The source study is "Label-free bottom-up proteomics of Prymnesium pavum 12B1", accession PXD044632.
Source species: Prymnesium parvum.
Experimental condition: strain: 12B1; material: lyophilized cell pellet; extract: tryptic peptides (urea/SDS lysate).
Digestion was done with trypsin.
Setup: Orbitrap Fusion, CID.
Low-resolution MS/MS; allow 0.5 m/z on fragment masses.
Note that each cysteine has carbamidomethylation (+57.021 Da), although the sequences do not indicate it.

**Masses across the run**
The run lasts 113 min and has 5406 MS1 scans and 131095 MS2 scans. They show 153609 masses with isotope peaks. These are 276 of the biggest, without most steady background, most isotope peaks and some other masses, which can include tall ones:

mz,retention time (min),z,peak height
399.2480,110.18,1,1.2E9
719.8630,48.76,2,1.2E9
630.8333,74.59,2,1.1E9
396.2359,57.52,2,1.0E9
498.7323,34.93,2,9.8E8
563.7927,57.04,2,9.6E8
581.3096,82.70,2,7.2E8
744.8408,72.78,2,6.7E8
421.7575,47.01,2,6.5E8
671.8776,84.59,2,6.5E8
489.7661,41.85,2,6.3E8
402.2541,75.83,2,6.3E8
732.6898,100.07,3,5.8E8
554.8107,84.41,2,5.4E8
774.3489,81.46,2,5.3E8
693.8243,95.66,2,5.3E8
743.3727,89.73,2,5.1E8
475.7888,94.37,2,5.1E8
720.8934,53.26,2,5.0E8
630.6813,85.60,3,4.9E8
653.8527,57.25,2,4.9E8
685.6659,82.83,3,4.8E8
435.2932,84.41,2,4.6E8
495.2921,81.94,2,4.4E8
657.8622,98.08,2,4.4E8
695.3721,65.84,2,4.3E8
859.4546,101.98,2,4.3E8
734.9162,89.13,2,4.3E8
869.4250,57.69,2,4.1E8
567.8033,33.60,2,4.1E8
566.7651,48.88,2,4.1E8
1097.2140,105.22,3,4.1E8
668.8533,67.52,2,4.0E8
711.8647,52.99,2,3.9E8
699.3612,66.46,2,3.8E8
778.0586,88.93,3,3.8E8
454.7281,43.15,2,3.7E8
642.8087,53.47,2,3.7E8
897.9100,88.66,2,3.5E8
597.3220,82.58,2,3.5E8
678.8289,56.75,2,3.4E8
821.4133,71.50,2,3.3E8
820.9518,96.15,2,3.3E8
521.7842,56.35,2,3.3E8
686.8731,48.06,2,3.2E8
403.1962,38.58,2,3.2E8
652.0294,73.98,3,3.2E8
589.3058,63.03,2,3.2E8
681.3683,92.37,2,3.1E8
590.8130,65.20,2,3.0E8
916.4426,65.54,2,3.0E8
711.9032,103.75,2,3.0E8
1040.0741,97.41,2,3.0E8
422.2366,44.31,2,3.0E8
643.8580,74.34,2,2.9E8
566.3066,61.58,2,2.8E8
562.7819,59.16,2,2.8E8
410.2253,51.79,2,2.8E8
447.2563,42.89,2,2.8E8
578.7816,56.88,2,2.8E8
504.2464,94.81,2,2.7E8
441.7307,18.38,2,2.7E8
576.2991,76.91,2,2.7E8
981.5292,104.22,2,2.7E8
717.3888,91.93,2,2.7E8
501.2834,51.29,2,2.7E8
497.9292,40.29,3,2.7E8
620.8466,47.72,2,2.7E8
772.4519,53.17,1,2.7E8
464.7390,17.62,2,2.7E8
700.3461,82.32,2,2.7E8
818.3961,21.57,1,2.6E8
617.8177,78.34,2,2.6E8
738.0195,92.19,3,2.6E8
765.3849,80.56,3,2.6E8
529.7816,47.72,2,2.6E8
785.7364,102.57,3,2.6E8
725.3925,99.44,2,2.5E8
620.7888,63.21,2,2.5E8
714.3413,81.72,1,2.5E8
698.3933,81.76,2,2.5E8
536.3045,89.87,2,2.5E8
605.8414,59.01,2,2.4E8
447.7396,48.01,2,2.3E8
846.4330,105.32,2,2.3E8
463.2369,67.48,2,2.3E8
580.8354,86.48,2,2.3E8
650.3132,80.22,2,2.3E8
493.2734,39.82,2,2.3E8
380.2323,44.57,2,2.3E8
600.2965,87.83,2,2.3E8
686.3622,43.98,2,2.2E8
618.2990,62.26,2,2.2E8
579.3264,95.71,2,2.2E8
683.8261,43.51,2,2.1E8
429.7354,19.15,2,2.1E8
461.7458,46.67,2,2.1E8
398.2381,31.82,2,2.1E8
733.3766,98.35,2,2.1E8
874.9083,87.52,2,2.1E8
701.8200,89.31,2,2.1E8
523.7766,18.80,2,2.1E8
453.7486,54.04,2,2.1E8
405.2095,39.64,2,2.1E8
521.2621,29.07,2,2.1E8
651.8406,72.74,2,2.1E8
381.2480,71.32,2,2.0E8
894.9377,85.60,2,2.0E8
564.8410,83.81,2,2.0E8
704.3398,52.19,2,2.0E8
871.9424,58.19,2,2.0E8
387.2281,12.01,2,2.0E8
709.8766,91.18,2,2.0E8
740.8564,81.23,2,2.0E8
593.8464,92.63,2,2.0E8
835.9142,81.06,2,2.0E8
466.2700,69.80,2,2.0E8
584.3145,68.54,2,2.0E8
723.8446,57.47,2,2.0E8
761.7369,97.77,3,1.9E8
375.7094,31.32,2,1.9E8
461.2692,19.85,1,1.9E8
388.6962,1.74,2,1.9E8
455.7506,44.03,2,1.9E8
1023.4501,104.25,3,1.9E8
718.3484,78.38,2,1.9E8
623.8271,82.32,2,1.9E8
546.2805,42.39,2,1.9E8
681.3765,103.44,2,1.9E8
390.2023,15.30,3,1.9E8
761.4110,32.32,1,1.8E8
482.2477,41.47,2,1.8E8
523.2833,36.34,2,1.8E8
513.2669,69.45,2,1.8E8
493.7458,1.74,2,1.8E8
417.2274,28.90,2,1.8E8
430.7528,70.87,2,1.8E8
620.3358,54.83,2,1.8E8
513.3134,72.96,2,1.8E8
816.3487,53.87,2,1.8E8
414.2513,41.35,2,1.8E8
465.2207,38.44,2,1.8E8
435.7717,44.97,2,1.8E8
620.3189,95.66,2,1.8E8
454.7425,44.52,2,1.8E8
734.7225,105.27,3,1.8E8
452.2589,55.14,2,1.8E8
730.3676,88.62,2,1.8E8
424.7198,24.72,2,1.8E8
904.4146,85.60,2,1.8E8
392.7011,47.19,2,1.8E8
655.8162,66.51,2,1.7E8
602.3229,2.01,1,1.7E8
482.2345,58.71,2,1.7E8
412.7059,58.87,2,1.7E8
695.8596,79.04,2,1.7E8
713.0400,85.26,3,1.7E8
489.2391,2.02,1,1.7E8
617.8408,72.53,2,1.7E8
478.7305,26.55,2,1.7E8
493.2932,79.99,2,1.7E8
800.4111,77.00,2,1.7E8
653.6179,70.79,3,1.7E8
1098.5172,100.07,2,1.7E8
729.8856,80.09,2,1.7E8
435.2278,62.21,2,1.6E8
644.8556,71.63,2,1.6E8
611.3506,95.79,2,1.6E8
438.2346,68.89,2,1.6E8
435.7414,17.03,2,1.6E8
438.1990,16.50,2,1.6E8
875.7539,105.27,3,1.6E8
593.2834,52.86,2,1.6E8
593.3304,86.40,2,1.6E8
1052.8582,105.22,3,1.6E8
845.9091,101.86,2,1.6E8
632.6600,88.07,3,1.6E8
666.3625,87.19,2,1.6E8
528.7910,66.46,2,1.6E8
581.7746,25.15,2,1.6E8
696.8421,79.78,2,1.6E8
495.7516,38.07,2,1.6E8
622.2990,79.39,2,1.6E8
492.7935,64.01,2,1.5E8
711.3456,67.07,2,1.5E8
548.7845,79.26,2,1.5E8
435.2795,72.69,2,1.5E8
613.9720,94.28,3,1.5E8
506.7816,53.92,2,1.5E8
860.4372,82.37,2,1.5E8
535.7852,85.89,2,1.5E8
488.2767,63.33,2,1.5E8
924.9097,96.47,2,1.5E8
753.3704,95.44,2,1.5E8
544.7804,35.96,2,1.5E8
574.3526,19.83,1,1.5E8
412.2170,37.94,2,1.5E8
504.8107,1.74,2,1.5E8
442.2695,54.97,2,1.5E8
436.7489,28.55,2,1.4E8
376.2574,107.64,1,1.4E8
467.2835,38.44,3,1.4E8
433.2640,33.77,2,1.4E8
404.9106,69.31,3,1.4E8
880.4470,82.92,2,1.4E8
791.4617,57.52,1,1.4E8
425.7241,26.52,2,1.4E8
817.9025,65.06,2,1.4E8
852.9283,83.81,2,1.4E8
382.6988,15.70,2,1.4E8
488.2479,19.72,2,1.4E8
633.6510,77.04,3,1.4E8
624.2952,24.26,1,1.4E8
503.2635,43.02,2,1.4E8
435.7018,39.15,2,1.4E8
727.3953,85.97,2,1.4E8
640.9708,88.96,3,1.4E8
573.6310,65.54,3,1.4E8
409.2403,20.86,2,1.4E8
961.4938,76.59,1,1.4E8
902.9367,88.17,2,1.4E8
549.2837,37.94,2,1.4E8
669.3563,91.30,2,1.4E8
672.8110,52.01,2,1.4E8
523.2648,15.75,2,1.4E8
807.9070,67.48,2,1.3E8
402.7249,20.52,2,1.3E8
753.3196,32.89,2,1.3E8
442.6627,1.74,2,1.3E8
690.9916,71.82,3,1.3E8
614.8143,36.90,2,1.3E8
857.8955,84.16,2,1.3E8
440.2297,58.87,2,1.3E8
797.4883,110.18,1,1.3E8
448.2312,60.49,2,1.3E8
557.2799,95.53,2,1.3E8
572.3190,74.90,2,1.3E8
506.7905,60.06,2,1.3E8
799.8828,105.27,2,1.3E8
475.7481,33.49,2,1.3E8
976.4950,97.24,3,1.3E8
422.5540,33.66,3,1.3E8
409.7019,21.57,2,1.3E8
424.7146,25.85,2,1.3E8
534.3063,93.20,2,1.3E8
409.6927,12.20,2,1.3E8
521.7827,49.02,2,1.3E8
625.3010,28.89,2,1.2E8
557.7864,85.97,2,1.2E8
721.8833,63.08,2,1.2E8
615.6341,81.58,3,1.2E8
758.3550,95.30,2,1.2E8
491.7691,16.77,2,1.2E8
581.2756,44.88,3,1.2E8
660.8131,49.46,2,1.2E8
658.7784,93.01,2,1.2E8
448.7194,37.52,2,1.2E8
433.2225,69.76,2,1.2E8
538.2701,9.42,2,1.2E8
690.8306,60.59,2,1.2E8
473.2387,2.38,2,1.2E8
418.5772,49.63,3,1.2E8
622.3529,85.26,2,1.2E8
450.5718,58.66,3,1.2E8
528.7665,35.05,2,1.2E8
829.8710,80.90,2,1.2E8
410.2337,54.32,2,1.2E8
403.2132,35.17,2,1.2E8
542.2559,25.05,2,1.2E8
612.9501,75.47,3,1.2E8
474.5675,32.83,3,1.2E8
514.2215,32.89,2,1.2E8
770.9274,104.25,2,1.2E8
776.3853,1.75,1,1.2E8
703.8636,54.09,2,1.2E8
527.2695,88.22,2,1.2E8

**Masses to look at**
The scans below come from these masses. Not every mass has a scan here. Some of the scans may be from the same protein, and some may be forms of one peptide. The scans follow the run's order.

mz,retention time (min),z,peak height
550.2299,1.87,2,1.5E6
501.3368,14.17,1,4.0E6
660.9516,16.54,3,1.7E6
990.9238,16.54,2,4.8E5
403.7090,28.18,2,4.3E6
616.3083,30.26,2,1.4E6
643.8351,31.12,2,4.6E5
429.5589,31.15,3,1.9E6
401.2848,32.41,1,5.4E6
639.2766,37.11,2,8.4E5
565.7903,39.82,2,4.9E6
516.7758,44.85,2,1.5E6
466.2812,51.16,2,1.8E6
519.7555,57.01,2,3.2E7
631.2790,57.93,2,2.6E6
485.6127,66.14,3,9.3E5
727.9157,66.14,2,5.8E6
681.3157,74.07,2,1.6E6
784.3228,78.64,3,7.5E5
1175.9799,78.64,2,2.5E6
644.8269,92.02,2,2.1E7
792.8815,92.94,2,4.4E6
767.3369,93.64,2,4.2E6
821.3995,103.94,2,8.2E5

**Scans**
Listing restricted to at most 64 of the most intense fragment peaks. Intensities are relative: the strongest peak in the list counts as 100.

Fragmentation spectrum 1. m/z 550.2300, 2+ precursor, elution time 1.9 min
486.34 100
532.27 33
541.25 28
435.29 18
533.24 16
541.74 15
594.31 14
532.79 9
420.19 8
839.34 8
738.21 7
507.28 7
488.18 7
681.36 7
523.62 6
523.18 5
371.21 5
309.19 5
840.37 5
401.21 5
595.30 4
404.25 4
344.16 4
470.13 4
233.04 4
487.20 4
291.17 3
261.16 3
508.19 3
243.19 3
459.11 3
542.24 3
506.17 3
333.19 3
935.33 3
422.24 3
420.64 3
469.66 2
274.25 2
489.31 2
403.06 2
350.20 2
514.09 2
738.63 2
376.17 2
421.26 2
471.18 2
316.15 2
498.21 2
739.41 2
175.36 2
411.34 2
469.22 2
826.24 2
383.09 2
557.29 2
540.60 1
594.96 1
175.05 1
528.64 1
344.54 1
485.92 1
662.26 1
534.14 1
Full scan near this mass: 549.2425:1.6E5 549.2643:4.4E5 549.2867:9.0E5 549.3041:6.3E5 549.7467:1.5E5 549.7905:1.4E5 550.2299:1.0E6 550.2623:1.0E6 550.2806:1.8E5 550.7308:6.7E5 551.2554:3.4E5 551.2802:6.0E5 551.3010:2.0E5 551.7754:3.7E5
Matched peaks: {"a2": 233.04, "b2-H2O": 243.19, "b2": 261.16, "y3-NH3": 316.15, "y3": 333.19, "b3-H2O": 344.16, "b4-H2O": 401.21, "y4": 420.19, "b5-H2O": 488.18, "b5": 506.17, "y5": 507.28, "y5 iso1": 508.19, "precursor-H2O 2+": 541.25, "y6": 594.31, "b7-H2O": 662.26, "y7": 681.36, "y9": 839.34, "y9 iso1": 840.37, "b10-H2O": 935.33}
First choice: EMTGSSSSGEK
Estimated probability: 99%
Alternatives: none close
Protein: AtTam37 zinc finger domain-containing protein (AB1Y20_019816, A0AB34JSX2)

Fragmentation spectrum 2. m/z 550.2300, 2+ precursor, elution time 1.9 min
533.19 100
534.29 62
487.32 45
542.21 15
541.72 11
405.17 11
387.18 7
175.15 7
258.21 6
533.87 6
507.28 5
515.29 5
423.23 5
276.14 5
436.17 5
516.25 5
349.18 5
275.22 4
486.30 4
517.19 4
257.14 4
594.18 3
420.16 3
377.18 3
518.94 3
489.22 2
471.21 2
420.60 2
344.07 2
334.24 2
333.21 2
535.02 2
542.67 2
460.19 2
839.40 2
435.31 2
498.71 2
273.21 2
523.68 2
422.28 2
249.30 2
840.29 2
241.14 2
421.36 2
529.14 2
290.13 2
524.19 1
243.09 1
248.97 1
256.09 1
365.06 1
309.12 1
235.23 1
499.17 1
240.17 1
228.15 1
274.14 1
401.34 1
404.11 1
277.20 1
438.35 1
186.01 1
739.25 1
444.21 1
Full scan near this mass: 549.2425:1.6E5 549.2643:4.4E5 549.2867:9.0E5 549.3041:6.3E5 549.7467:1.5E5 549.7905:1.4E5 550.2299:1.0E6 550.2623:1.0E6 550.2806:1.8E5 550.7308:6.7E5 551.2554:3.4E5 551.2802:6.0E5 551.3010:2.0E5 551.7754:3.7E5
Same precursor as scan 1 and at about the same time. The peaks in common include scan 1's y3, y4, y5 and y6.
Matched peaks: {"y2-H2O": 258.21, "y2": 276.14, "y3": 333.21, "a3": 334.24, "b3-H2O": 344.07, "y4": 420.16, "y5-H2O": 489.22, "y5": 507.28, "precursor-NH3 2+": 542.21, "y6": 594.18}
First choice: EMTGSSSSGEK
Estimated probability: 90%
Alternatives: none close
Protein: AtTam37 zinc finger domain-containing protein (AB1Y20_019816, A0AB34JSX2)

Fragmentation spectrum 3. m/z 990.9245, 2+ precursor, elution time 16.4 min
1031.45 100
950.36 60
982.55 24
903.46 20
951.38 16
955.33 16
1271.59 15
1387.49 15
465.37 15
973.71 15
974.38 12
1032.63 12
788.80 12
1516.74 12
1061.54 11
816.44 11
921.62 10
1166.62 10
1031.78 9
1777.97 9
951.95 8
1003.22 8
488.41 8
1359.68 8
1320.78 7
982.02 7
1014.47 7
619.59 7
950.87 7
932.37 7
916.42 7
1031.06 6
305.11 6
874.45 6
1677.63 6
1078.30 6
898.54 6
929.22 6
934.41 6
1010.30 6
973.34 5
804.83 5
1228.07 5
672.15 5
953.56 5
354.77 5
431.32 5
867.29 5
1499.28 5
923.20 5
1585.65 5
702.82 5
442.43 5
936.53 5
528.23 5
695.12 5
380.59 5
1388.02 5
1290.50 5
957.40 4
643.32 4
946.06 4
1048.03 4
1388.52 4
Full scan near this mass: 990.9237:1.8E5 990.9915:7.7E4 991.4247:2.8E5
Matched peaks: {"y3": 305.11, "y4": 465.37, "b4": 528.23, "b7": 816.44, "b8": 903.46, "y8-H2O": 932.37, "y8": 950.36, "precursor-H2O 2+": 982.02, "b9-NH3": 1014.47, "b9": 1031.45, "y9-NH3": 1061.54, "b11-NH3": 1271.59, "a12": 1359.68, "b12": 1387.49, "b13": 1516.74, "b15": 1777.97}
First choice: RNEQSSNSQPCVECTGK
Estimated probability: 99%
Alternatives: none close
Protein: AtTam37 zinc finger domain-containing protein (AB1Y20_019816, A0AB34JSX2)

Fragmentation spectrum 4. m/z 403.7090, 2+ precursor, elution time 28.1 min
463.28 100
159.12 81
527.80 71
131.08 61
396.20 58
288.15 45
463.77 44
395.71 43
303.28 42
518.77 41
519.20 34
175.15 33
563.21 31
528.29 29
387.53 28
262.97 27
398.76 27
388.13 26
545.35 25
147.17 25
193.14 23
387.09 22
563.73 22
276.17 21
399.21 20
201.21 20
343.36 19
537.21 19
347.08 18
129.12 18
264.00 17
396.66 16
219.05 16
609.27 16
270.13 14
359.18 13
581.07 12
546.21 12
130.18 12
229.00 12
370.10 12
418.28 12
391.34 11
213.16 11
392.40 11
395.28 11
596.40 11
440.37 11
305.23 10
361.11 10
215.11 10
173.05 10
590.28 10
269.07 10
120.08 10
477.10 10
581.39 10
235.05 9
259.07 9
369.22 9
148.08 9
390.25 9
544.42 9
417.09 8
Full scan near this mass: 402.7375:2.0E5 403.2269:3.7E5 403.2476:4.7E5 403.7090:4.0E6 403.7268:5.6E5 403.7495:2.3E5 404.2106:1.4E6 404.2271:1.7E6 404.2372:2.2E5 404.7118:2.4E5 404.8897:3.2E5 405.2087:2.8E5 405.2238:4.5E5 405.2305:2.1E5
Matched peaks: no assignments
First choice: unknown

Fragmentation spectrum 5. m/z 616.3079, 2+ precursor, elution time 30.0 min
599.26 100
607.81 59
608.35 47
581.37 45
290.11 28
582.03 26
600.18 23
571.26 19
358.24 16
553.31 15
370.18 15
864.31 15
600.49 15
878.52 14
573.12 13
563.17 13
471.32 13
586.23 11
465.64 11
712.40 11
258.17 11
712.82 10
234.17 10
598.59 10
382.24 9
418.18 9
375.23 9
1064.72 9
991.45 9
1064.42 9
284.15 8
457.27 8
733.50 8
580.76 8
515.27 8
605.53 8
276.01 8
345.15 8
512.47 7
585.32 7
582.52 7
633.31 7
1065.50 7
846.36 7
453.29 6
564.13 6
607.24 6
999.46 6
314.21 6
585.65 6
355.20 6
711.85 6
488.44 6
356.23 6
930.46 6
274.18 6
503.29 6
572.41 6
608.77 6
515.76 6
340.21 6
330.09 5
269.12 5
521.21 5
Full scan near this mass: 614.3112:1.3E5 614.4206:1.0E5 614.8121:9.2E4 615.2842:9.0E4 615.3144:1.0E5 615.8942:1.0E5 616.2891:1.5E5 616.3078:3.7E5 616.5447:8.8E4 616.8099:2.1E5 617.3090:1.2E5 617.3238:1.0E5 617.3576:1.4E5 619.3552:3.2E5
Matched peaks: no assignments
First choice: none found

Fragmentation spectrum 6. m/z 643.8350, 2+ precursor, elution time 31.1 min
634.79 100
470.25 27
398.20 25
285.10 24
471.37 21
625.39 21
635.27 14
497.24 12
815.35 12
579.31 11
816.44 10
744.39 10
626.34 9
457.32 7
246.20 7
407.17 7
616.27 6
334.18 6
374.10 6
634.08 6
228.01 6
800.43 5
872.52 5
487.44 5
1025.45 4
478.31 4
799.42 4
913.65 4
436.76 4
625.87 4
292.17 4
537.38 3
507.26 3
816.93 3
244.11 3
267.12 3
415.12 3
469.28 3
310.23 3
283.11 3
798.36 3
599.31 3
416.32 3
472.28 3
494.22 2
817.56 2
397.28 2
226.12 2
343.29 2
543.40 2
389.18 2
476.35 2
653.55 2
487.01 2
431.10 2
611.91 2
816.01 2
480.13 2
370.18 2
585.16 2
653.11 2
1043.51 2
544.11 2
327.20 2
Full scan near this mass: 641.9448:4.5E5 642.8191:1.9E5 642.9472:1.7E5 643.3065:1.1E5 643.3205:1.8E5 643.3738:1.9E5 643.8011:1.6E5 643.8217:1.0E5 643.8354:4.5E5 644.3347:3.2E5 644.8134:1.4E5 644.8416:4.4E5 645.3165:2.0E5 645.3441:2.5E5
Matched peaks: {"y2-H2O": 285.10, "y3": 374.10, "b4-H2O": 397.28, "b4-NH3": 398.20, "b4": 415.12, "y4-H2O": 469.28, "y4-NH3": 470.25, "y4": 487.44, "b5": 543.40, "y10 2+": 579.31, "y5-NH3": 599.31, "y5": 616.27, "precursor-H2O 2+": 634.79, "y6": 744.39, "b7": 800.43, "y7": 872.52, "b8": 913.65}
First choice: EGLDKQELAQR
Estimated probability: 99%
Alternatives: none close
Protein: ABC1 atypical kinase-like domain-containing protein (AB1Y20_015845, A0AB34JZP6)

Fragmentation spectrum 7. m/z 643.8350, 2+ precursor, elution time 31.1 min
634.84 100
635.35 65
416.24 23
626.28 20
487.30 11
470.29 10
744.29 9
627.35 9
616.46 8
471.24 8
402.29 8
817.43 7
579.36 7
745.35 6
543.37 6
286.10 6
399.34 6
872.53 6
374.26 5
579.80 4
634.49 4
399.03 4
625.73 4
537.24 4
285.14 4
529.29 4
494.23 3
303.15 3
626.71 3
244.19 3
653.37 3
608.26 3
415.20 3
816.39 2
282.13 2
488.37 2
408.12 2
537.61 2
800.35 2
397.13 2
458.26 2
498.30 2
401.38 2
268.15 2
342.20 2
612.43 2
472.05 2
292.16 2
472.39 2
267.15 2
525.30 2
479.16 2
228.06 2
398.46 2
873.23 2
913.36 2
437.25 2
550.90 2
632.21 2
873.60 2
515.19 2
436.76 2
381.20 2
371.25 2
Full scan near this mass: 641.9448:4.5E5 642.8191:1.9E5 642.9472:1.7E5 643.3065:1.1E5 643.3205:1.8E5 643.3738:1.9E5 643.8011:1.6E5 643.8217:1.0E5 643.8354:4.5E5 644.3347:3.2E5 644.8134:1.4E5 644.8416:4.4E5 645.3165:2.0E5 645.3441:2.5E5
Same precursor as scan 6 and at about the same time. The peaks in common include scan 6's b5, b7, y3, y4, y5, y6, y7 and y10 2+.
Matched peaks: {"b3-H2O": 282.13, "y2": 303.15, "y3": 374.26, "b4-H2O": 397.13, "b4": 415.20, "y4-NH3": 470.29, "y4": 487.30, "y4 iso1": 488.37, "b5": 543.37, "y10 2+": 579.36, "y5": 616.46, "precursor-H2O 2+": 634.84, "b6-H2O": 653.37, "y6": 744.29, "b7": 800.35, "y7": 872.53}
First choice: EGLDKQELAQR
Estimated probability: 99%
Alternatives: none close
Protein: ABC1 atypical kinase-like domain-containing protein (AB1Y20_015845, A0AB34JZP6)

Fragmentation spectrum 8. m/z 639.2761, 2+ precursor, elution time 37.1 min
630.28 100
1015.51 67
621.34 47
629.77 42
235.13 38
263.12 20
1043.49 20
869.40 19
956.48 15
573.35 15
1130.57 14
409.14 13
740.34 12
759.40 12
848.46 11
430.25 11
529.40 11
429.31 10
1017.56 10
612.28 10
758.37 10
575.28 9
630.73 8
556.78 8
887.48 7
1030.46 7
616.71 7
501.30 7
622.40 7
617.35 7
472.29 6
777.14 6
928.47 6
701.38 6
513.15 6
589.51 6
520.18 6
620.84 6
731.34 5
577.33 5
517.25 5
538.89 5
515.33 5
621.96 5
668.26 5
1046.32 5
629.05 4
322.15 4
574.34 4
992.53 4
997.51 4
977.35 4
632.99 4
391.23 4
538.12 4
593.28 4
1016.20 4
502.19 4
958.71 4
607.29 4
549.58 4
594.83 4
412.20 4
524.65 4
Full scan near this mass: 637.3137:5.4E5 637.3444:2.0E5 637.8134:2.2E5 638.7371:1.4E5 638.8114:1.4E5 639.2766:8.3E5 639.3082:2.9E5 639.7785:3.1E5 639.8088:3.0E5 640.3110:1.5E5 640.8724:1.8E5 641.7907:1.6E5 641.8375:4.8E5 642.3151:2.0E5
Matched peaks: {"y2 or a2": 235.13, "b2": 263.12, "y4-H2O": 391.23, "y4": 409.14, "y5-H2O": 520.18, "b5-H2O": 575.28, "b5": 593.28, "precursor-H2O 2+": 630.28, "b6": 740.34, "b7": 869.40, "b8": 956.48, "y9-H2O": 997.51, "y9": 1015.51, "b9": 1043.49, "b10": 1130.57}
First choice: YVSKDFESSSE
Estimated probability: 99%
Alternatives: none close
Protein: ABC1 atypical kinase-like domain-containing protein (AB1Y20_015845, A0AB34JZP6)

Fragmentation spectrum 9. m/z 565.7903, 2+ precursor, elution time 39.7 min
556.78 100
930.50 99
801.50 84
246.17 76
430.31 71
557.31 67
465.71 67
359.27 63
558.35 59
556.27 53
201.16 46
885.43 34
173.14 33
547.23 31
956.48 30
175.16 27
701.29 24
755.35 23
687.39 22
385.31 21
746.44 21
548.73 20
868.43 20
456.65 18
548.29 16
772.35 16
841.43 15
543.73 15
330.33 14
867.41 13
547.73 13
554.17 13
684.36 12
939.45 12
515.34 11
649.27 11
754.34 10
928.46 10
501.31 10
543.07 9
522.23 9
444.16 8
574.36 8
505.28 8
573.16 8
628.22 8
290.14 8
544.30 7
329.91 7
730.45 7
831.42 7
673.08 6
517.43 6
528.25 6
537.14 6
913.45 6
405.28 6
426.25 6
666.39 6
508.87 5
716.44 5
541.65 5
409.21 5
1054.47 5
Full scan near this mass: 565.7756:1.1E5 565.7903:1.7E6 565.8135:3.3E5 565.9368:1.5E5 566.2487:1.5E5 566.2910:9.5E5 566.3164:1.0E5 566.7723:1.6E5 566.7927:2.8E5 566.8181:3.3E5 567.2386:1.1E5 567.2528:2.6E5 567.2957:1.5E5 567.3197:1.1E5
Matched peaks: {"a2": 173.14, "y1": 175.16, "b2": 201.16, "y2": 246.17, "b3": 330.33, "y3": 359.27, "b4-H2O": 426.25, "y4": 430.31, "b4": 444.16, "y8 2+": 465.71, "y9 2+": 522.23, "precursor-H2O 2+": 556.78, "y5": 558.35, "b5": 573.16, "b6-NH3": 684.36, "y6": 687.39, "b6": 701.29, "b7-H2O": 754.34, "b7-NH3": 755.35, "b7": 772.35, "y7": 801.50, "b8-H2O": 867.41, "b8-NH3": 868.43, "b8": 885.43, "y8-NH3": 913.45, "a9": 928.46, "y8": 930.50, "b9-NH3": 939.45, "b9": 956.48}
First choice: SLENEQALAR
Estimated probability: 99%
Alternatives: none close
Protein: ABC1 atypical kinase-like domain-containing protein (AB1Y20_015845, A0AB34JZP6)

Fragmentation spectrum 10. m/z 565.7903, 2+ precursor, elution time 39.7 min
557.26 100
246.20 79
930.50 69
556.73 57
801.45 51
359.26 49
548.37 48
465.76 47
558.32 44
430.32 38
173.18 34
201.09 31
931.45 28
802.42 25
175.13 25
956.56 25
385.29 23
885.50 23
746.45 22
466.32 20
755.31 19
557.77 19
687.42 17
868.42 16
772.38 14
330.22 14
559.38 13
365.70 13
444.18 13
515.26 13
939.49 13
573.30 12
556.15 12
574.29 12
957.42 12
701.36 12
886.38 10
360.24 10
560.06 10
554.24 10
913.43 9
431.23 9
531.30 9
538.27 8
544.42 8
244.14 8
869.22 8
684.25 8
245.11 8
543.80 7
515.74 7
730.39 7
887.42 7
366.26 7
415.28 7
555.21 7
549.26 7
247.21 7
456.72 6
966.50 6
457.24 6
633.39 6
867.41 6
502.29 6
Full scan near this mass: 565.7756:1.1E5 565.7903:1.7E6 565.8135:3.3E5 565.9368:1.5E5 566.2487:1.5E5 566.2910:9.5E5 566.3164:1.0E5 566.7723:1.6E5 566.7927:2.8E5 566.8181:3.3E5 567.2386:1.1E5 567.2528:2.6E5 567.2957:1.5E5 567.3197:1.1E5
Same precursor as scan 9 and at about the same time. Shared peaks include that scan's y2, y3, y4, y5, y6, y7, y8 and y8 2+.
Matched peaks: {"a2": 173.18, "y1": 175.13, "b2": 201.09, "y2": 246.20, "b3": 330.22, "y3": 359.26, "y3 iso1": 360.24, "y4": 430.32, "y4 iso1": 431.23, "b4": 444.18, "y8-H2O 2+": 456.72, "y8 2+": 465.76, "precursor-H2O 2+": 557.26, "y5": 558.32, "y5 iso1": 559.38, "b5": 573.30, "b6-NH3": 684.25, "y6": 687.42, "b6": 701.36, "b7-NH3": 755.31, "b7": 772.38, "y7": 801.45, "y7 iso1": 802.42, "b8-H2O": 867.41, "b8-NH3": 868.42, "b8": 885.50, "b8 iso1": 886.38, "y8-NH3": 913.43, "y8": 930.50, "y8 iso1": 931.45, "b9-NH3": 939.49, "b9": 956.56, "b9 iso1": 957.42}
First choice: SLENEQALAR
Estimated probability: 99%
Alternatives: none close
Protein: ABC1 atypical kinase-like domain-containing protein (AB1Y20_015845, A0AB34JZP6)

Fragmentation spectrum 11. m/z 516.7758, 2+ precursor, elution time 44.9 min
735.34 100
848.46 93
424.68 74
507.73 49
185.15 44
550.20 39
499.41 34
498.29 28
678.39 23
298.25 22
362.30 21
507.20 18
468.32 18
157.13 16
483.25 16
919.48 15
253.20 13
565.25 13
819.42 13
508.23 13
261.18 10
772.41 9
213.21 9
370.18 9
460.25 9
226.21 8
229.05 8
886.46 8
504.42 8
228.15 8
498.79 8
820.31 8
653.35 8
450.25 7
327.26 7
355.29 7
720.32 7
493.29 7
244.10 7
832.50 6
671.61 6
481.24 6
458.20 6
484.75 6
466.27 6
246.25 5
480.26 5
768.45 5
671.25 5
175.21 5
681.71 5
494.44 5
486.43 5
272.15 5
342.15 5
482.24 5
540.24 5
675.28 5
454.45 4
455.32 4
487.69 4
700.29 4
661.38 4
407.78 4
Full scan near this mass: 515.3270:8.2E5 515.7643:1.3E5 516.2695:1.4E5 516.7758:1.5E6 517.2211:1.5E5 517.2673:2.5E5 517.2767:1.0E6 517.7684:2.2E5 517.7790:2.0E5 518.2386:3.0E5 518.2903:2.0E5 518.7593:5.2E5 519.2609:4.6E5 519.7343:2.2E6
Matched peaks: {"a2": 157.13, "b2": 185.15, "y2-NH3": 244.10, "y2": 261.18, "b3": 298.25, "a4": 327.26, "b4": 355.29, "y3": 362.30, "y8 2+": 424.68, "y9 2+": 460.25, "b5-NH3": 466.27, "b5": 483.25, "y4": 493.29, "precursor-H2O 2+": 507.73, "b6": 540.24, "y5": 550.20, "b7-H2O": 653.35, "y6-NH3": 661.38, "b7": 671.25, "y6": 678.39, "y7": 735.34, "b8": 772.41, "y8": 848.46, "b9": 886.46, "y9": 919.48}
First choice: LALGQGMTNK
Estimated probability: 99%
Alternatives: none close
Protein: ABC1 atypical kinase-like domain-containing protein (AB1Y20_015845, A0AB34JZP6)

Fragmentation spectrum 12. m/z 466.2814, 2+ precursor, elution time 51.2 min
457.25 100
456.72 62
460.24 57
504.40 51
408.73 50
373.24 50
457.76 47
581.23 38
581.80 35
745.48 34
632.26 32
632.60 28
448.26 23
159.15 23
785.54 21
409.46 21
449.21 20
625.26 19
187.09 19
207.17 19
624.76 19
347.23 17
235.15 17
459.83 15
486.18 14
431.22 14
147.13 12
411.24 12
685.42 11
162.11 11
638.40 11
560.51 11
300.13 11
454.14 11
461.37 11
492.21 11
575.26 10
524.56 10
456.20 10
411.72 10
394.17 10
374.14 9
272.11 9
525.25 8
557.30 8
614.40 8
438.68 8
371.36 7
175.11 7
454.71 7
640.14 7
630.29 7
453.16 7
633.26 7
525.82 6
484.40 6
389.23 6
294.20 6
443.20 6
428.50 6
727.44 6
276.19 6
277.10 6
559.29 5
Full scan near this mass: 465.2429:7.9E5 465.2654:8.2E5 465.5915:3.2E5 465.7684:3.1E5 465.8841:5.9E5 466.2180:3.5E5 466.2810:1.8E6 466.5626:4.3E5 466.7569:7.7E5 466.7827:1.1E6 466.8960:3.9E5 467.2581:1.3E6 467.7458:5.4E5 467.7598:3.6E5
Matched peaks: {"y1": 147.13, "a2": 159.15, "b2": 187.09, "a3": 272.11, "y2-H2O": 276.19, "y2": 294.20, "b3": 300.13, "y6 2+": 373.24, "y3-H2O": 389.23, "y7 2+": 408.73, "b4-NH3": 411.24, "precursor-H2O 2+": 457.25, "y4": 504.40, "b5": 525.25, "y5-H2O": 614.40, "y5": 632.60, "b6": 638.40, "y6": 745.48, "b7": 785.54}
First choice: DAIKPLFK
Estimated probability: 99%
Alternatives: none close
Protein: Hsp90 chaperone protein kinase-targeting subunit (AB1Y20_004291, A0AB34IVY5)

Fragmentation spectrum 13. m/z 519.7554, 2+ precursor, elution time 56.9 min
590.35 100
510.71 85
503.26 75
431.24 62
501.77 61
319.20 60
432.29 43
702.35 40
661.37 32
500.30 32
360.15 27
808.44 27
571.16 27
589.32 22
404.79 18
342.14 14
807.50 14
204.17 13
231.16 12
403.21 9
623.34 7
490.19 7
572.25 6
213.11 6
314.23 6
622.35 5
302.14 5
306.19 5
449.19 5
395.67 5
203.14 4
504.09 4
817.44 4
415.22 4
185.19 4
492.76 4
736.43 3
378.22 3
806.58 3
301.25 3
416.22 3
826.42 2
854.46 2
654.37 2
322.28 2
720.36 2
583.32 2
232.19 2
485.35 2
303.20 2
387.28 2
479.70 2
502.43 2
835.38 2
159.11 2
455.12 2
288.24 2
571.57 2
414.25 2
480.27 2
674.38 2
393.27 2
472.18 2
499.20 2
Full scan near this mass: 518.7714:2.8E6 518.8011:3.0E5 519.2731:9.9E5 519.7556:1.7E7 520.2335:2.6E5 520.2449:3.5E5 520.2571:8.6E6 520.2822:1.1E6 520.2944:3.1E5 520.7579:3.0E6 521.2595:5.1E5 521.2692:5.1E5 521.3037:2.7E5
Matched peaks: no assignments
First choice: unknown

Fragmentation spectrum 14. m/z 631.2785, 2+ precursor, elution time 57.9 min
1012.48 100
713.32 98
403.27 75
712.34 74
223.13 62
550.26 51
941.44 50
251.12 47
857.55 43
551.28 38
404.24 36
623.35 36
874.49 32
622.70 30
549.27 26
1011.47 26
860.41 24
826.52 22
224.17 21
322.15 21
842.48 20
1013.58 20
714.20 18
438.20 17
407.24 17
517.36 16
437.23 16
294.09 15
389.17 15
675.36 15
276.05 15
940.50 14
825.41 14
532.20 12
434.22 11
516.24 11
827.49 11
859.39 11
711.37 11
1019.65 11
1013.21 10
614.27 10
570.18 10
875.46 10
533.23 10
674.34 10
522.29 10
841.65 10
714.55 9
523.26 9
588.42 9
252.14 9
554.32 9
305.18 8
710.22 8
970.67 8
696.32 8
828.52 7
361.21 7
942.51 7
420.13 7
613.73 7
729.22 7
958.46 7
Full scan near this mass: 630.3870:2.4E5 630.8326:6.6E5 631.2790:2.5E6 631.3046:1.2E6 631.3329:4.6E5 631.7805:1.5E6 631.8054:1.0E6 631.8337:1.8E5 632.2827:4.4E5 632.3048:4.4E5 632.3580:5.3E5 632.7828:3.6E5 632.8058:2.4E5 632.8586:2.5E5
Matched peaks: {"a2": 223.13, "b2": 251.12, "a3": 294.09, "y3": 305.18, "b3": 322.15, "b4-NH3": 420.13, "y4": 434.22, "b4": 437.23, "a5": 522.29, "y5-NH3 or b5-H2O": 532.20, "y5": 549.27, "b5": 550.26, "b6-NH3": 696.32, "y6": 712.34, "b6": 713.32, "b6 iso1": 714.20, "y7": 825.41, "y8": 940.50, "y9": 1011.47}
First choice: SYADIYDESAK
Estimated probability: 99%
Alternatives: none close
Protein: ABC1 atypical kinase-like domain-containing protein (AB1Y20_015845, A0AB34JZP6)

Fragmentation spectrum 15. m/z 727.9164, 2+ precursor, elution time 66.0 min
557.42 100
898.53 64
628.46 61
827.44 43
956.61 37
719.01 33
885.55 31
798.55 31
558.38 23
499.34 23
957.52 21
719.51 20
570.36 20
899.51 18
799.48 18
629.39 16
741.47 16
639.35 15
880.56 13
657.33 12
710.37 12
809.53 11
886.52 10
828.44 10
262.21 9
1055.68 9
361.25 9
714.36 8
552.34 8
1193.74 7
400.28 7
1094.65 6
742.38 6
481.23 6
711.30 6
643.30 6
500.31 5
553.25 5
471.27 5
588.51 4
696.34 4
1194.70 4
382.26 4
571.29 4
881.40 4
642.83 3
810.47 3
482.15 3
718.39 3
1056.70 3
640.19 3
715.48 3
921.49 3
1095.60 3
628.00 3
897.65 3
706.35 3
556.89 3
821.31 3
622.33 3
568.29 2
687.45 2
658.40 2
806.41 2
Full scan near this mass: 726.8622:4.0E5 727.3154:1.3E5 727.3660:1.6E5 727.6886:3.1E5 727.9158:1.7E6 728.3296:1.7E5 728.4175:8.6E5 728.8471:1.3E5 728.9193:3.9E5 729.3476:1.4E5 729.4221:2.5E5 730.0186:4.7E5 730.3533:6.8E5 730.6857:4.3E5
Matched peaks: {"y2": 262.21, "y3": 361.25, "b4-H2O": 382.26, "b4": 400.28, "a5": 471.27, "b5-H2O": 481.23, "b5": 499.34, "b5 iso1": 500.31, "b6-H2O": 552.34, "y5": 557.42, "y5 iso1": 558.38, "b6": 570.36, "b6 iso1": 571.29, "y6": 628.46, "y6 iso1": 629.39, "b7-H2O": 639.35, "b7-H2O iso1": 640.19, "b7": 657.33, "b7 iso1": 658.40, "b8-H2O": 696.34, "b8": 714.36, "b8 iso1": 715.48, "precursor-H2O 2+": 719.01, "y7": 741.47, "y7 iso1": 742.38, "y8": 798.55, "y8 iso1": 799.48, "b9-H2O": 809.53, "b9": 827.44, "b9 iso1": 828.44, "b10-H2O": 880.56, "b10-H2O iso1": 881.40, "y9": 885.55, "y9 iso1": 886.52, "b10": 898.53, "b10 iso1": 899.51, "y10": 956.61, "y10 iso1": 957.52, "y11": 1055.68, "y11 iso1": 1056.70, "b12": 1094.65, "b12 iso1": 1095.60, "b13": 1193.74, "b13 iso1": 1194.70}
First choice: VATQVASGLAPVVSR
Estimated probability: 99%
Alternatives: none close
Protein: ABC1 atypical kinase-like domain-containing protein (AB1Y20_015845, A0AB34JZP6)

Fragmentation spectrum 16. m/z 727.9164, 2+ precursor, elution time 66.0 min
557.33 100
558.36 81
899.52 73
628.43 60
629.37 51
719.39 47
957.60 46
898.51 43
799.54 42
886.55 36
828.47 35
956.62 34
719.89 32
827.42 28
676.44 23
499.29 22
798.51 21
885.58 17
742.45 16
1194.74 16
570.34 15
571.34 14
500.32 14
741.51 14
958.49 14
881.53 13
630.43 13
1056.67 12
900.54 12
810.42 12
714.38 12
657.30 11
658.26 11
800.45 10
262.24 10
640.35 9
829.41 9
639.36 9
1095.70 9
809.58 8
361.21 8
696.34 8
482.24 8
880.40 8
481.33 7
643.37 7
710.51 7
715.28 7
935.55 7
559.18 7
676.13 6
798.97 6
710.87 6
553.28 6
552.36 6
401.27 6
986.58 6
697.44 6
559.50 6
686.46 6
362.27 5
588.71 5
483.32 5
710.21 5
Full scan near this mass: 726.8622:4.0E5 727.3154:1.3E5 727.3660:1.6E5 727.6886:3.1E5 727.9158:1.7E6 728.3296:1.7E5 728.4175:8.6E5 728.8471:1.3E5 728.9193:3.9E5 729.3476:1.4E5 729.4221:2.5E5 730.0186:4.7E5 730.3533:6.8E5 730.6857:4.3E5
The same precursor as scan 15 and at about the same time. Shared peaks include scan 15's y2, y3, y5, y6, y7, y8, y9 and y10.
Matched peaks: {"y2": 262.24, "y3": 361.21, "b5-H2O": 481.33, "b5-NH3": 482.24, "b5": 499.29, "b6-H2O": 552.36, "b6-NH3": 553.28, "y5": 557.33, "b6": 570.34, "y6": 628.43, "b7-H2O": 639.36, "b7-NH3": 640.35, "b7": 657.30, "a8": 686.46, "b8-H2O": 696.34, "b8": 714.38, "b8 iso1": 715.28, "precursor-H2O 2+": 719.39, "precursor-NH3 2+": 719.89, "y7": 741.51, "y8": 798.51, "b9-NH3": 810.42, "b9": 827.42, "b10-H2O": 880.40, "b10-NH3": 881.53, "y9": 885.58, "b10": 898.51, "y10": 956.62}
First choice: VATQVASGLAPVVSR
Estimated probability: 99%
Alternatives: none close
Protein: ABC1 atypical kinase-like domain-containing protein (AB1Y20_015845, A0AB34JZP6)

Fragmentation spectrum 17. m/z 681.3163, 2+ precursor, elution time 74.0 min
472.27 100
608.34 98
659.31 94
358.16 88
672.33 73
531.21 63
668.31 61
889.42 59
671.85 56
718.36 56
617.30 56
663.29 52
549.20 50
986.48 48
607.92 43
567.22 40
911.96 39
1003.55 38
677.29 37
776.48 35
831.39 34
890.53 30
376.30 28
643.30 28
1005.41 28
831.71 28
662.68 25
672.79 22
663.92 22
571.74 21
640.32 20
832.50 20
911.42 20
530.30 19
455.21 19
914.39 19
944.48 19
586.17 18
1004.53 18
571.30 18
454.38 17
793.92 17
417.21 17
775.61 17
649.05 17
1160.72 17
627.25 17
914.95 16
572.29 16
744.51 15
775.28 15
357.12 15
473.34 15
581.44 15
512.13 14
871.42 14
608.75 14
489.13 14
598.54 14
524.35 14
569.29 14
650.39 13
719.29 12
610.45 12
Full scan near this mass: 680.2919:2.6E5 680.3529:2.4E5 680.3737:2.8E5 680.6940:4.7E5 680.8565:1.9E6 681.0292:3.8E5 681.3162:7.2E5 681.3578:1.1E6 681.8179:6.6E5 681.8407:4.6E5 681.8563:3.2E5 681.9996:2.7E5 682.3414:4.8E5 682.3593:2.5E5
Matched peaks: {"b3": 357.12, "y4": 376.30, "b4-NH3": 455.21, "b4": 472.27, "b4 iso1": 473.34, "b5-NH3": 569.29, "b5": 586.17, "precursor-H2O 2+": 672.33, "y7": 677.29, "y8": 776.48, "y9": 890.53, "b9": 986.48, "y10": 1005.41}
First choice: DLQDNVPGFGGDK
Estimated probability: 99%
Alternatives: none close
Protein: ABC1 atypical kinase-like domain-containing protein (AB1Y20_015845, A0AB34JZP6)

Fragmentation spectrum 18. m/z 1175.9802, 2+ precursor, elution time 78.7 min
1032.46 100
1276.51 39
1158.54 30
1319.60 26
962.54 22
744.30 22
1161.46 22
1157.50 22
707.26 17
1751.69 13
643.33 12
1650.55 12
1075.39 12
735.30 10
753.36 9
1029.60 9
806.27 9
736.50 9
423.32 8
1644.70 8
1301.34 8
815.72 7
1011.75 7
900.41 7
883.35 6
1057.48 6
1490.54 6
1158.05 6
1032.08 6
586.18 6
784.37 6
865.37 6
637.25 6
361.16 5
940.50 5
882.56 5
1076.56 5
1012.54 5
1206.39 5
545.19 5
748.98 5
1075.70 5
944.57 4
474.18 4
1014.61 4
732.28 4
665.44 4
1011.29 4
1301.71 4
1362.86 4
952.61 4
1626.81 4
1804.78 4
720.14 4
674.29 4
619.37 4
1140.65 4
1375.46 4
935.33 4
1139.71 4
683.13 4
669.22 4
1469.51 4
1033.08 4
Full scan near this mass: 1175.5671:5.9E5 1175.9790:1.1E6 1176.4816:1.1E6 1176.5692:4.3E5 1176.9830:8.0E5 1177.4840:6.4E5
Matched peaks: {"y3": 361.16, "y6": 707.26, "y7": 806.27, "y8": 935.33, "y9": 1032.46, "b9-H2O": 1057.48, "b9": 1075.39, "y10": 1161.46, "y11": 1276.51, "b11": 1319.60, "y12": 1375.46, "y13": 1490.54, "b14-H2O": 1626.81, "b14": 1644.70, "y14": 1650.55, "y15": 1751.69, "b15": 1804.78}
First choice: ELIDETCDVDEPEVCADEGR
Estimated probability: 99%
Alternatives: none close
Protein: ABC1 atypical kinase-like domain-containing protein (AB1Y20_015845, A0AB34JZP6)

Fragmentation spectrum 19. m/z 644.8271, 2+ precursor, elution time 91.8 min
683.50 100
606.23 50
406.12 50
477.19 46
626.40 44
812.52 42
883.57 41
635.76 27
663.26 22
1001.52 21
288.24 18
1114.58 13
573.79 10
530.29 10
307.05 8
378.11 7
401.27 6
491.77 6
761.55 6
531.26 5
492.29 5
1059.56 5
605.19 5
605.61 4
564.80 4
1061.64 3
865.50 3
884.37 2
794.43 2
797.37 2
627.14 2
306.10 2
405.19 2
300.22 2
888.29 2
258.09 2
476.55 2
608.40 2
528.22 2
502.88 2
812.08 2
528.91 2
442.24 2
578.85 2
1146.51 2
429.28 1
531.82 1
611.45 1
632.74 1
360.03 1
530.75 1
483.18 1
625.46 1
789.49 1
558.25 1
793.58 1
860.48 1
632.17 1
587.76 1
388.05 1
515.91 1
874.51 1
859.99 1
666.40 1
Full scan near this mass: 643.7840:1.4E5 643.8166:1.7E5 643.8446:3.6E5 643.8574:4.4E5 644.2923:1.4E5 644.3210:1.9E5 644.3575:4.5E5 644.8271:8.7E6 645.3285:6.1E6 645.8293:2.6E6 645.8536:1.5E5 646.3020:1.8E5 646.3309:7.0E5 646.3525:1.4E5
Matched peaks: no assignments
First choice: unassigned

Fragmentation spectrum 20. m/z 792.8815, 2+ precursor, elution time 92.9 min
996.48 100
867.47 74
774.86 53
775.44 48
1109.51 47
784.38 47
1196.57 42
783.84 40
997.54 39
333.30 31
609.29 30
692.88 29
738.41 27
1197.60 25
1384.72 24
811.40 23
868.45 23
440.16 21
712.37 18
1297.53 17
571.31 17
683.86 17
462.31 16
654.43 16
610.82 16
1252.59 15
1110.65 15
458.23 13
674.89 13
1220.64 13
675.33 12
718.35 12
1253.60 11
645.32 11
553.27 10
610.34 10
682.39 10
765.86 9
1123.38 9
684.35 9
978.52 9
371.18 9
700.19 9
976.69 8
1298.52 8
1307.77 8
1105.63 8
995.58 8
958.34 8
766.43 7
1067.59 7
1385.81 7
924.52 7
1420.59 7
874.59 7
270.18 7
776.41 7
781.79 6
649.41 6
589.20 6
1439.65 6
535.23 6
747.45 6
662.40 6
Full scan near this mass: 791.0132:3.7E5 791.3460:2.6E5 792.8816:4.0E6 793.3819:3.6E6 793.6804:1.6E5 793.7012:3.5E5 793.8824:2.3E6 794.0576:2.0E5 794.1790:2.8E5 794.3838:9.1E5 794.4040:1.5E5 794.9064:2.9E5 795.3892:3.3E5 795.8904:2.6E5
Matched peaks: {"b3-H2O": 270.18, "y3": 333.30, "b4-H2O": 371.18, "b5-H2O": 458.23, "y4": 462.31, "b6-H2O": 571.31, "y5": 609.29, "y5 iso1": 610.34, "y11 2+": 649.41, "y12-H2O 2+": 683.86, "y12 2+": 692.88, "b7": 718.35, "y6": 738.41, "precursor-H2O 2+": 783.84, "y7": 867.47, "y7 iso1": 868.45, "b9-H2O": 958.34, "y8-H2O": 978.52, "y8": 996.48, "y8 iso1": 997.54, "b10-H2O": 1105.63, "y9": 1109.51, "y9 iso1": 1110.65, "y10": 1196.57, "y10 iso1": 1197.60, "b11": 1252.59, "b11 iso1": 1253.60, "y11": 1297.53, "y11 iso1": 1298.52, "y12": 1384.72, "y12 iso1": 1385.81, "b13-H2O": 1420.59}
First choice: LSSTSLEEEFESVK
Estimated probability: 99%
Alternatives: none close
Protein: ABC1 atypical kinase-like domain-containing protein (AB1Y20_015845, A0AB34JZP6)

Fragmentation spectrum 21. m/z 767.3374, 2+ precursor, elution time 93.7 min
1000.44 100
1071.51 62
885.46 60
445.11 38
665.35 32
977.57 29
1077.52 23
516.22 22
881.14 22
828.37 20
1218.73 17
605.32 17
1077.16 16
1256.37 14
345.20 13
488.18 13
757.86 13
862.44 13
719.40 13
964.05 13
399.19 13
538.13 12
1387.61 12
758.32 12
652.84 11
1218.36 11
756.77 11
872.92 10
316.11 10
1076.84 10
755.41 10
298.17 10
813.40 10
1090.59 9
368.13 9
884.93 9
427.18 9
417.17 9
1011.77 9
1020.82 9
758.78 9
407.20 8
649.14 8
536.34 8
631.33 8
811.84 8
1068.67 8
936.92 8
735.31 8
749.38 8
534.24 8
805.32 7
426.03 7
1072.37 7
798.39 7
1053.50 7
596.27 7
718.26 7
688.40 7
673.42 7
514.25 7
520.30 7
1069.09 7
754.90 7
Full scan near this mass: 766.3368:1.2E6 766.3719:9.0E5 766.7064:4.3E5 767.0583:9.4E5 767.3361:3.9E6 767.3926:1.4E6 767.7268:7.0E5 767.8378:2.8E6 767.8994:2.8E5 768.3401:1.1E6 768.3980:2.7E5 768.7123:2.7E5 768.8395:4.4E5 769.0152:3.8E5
Matched peaks: {"b3-H2O": 298.17, "b3": 316.11, "y3": 407.20, "b4-H2O": 445.11, "b5-H2O": 516.22, "b5": 534.24, "y4": 536.34, "b6-H2O": 631.33, "b6": 649.14, "y5": 665.35, "b7-H2O": 688.40, "precursor-H2O 2+": 758.32, "y6": 828.37, "y7": 885.46, "y8": 1000.44, "y9-H2O": 1053.50, "y9": 1071.51, "y9 iso1": 1072.37, "b12": 1387.61}
First choice: EGEFADGYEEFIK
Estimated probability: 99%
Alternatives: none close
Protein: Hsp90 chaperone protein kinase-targeting subunit (AB1Y20_004291, A0AB34IVY5)

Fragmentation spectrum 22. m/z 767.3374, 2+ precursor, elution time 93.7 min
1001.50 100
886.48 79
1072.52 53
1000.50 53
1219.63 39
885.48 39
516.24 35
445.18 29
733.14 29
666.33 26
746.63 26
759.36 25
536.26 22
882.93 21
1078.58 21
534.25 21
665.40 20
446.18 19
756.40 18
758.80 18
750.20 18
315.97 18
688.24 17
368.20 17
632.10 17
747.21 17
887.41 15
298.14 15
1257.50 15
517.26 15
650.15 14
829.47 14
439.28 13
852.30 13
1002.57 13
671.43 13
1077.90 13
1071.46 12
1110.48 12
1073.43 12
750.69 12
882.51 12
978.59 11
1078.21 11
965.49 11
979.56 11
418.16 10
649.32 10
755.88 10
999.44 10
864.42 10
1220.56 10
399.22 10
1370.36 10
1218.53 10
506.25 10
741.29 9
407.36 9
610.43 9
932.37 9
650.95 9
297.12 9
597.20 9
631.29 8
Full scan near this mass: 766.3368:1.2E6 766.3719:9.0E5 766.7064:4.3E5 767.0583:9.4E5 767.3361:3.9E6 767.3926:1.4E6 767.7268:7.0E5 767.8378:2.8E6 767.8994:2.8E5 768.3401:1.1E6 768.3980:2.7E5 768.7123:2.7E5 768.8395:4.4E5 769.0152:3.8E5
The same precursor as scan 21 and at about the same time. Shared peaks include that scan's b5, b6, y3, y5, y7, y8 and y9.
Matched peaks: {"b3-H2O": 298.14, "y3": 407.36, "b4-H2O": 445.18, "a5": 506.25, "b5-H2O": 516.24, "b5-H2O iso1": 517.26, "b5": 534.25, "y4 or y9 2+": 536.26, "b6-H2O": 631.29, "b6": 649.32, "y5": 665.40, "b7-H2O": 688.24, "y7": 885.48, "y8": 1000.50, "y9": 1071.46, "y10": 1218.53}
First choice: EGEFADGYEEFIK
Estimated probability: 99%
Alternatives: none close
Protein: Hsp90 chaperone protein kinase-targeting subunit (AB1Y20_004291, A0AB34IVY5)

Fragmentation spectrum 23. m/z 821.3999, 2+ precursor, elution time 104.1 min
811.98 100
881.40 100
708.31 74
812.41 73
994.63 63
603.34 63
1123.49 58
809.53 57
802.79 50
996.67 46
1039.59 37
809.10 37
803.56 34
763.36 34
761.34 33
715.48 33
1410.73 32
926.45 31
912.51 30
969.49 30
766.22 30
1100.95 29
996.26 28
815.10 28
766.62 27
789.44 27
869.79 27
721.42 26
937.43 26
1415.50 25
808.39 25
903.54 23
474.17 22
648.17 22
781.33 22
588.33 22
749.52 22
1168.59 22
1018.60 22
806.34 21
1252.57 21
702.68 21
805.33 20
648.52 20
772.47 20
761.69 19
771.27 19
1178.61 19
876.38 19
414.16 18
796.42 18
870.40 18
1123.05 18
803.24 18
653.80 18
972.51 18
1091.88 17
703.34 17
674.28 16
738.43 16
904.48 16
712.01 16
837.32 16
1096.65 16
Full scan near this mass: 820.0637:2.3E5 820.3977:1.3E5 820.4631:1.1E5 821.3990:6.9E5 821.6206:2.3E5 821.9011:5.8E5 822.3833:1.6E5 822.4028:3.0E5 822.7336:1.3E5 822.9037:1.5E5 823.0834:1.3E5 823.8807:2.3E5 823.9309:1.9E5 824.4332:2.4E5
Matched peaks: {"y4": 474.17, "y5": 603.34, "b5": 648.17, "y11 2+": 708.31, "b6": 761.34, "y6": 766.22, "precursor-H2O 2+": 811.98, "b7": 876.38, "y7": 881.40, "y8": 994.63, "b8": 1039.59, "y9": 1123.49, "b9": 1168.59, "y10": 1252.57, "b11": 1410.73, "y11": 1415.50}
First choice: LLYEEIDYELEGR
Estimated probability: 99%
Alternatives: none close
Protein: ABC1 atypical kinase-like domain-containing protein (AB1Y20_015845, A0AB34JZP6)

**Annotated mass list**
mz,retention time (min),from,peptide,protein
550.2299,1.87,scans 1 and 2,EMTGSSSSGEK,AtTam37 zinc finger domain-containing protein (A0AB34JSX2)
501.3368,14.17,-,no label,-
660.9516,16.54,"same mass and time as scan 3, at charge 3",RNEQSSNSQPCVECTGK,AtTam37 zinc finger domain-containing protein (A0AB34JSX2)
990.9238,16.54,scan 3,RNEQSSNSQPCVECTGK,AtTam37 zinc finger domain-containing protein (A0AB34JSX2)
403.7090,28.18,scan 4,no label,-
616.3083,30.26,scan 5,no label,-
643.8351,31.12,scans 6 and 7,EGLDKQELAQR,ABC1 atypical kinase-like domain-containing protein (A0AB34JZP6)
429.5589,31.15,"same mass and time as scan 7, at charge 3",EGLDKQELAQR,ABC1 atypical kinase-like domain-containing protein (A0AB34JZP6)
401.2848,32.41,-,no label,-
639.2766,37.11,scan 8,YVSKDFESSSE,ABC1 atypical kinase-like domain-containing protein (A0AB34JZP6)
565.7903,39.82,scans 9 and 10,SLENEQALAR,ABC1 atypical kinase-like domain-containing protein (A0AB34JZP6)
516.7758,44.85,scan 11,LALGQGMTNK,ABC1 atypical kinase-like domain-containing protein (A0AB34JZP6)
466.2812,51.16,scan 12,DAIKPLFK,Hsp90 chaperone protein kinase-targeting subunit (A0AB34IVY5)
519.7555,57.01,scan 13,no label,-
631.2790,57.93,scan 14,SYADIYDESAK,ABC1 atypical kinase-like domain-containing protein (A0AB34JZP6)
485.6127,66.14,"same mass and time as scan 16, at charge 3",VATQVASGLAPVVSR,ABC1 atypical kinase-like domain-containing protein (A0AB34JZP6)
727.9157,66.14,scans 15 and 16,VATQVASGLAPVVSR,ABC1 atypical kinase-like domain-containing protein (A0AB34JZP6)
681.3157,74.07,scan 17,DLQDNVPGFGGDK,ABC1 atypical kinase-like domain-containing protein (A0AB34JZP6)
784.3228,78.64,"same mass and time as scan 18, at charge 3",ELIDETCDVDEPEVCADEGR,ABC1 atypical kinase-like domain-containing protein (A0AB34JZP6)
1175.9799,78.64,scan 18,ELIDETCDVDEPEVCADEGR,ABC1 atypical kinase-like domain-containing protein (A0AB34JZP6)
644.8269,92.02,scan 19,no label,-
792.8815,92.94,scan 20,LSSTSLEEEFESVK,ABC1 atypical kinase-like domain-containing protein (A0AB34JZP6)
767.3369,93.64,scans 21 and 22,EGEFADGYEEFIK,Hsp90 chaperone protein kinase-targeting subunit (A0AB34IVY5)
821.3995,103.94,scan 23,LLYEEIDYELEGR,ABC1 atypical kinase-like domain-containing protein (A0AB34JZP6)

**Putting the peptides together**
- Scans 1, 2 and 3: 2 peptides of AtTam37 zinc finger domain-containing protein (AB1Y20_019816, A0AB34JSX2). These scans cover residues 77-93 and 118-128 of its 194 residues.
- Scans 6, 7, 8, 9, 10, 11, 14, 15, 16, 17, 18, 20 and 23: 10 peptides of ABC1 atypical kinase-like domain-containing protein (AB1Y20_015845, A0AB34JZP6). These scans cover residues 45-73, 106-125, 246-258, 342-365, 416-426, 660-679 and 730-740 of its 740 residues.
- Scans 12, 21 and 22: 2 peptides of Hsp90 chaperone protein kinase-targeting subunit (AB1Y20_004291, A0AB34IVY5). These scans cover residues 113-125 and 206-213 of its 344 residues.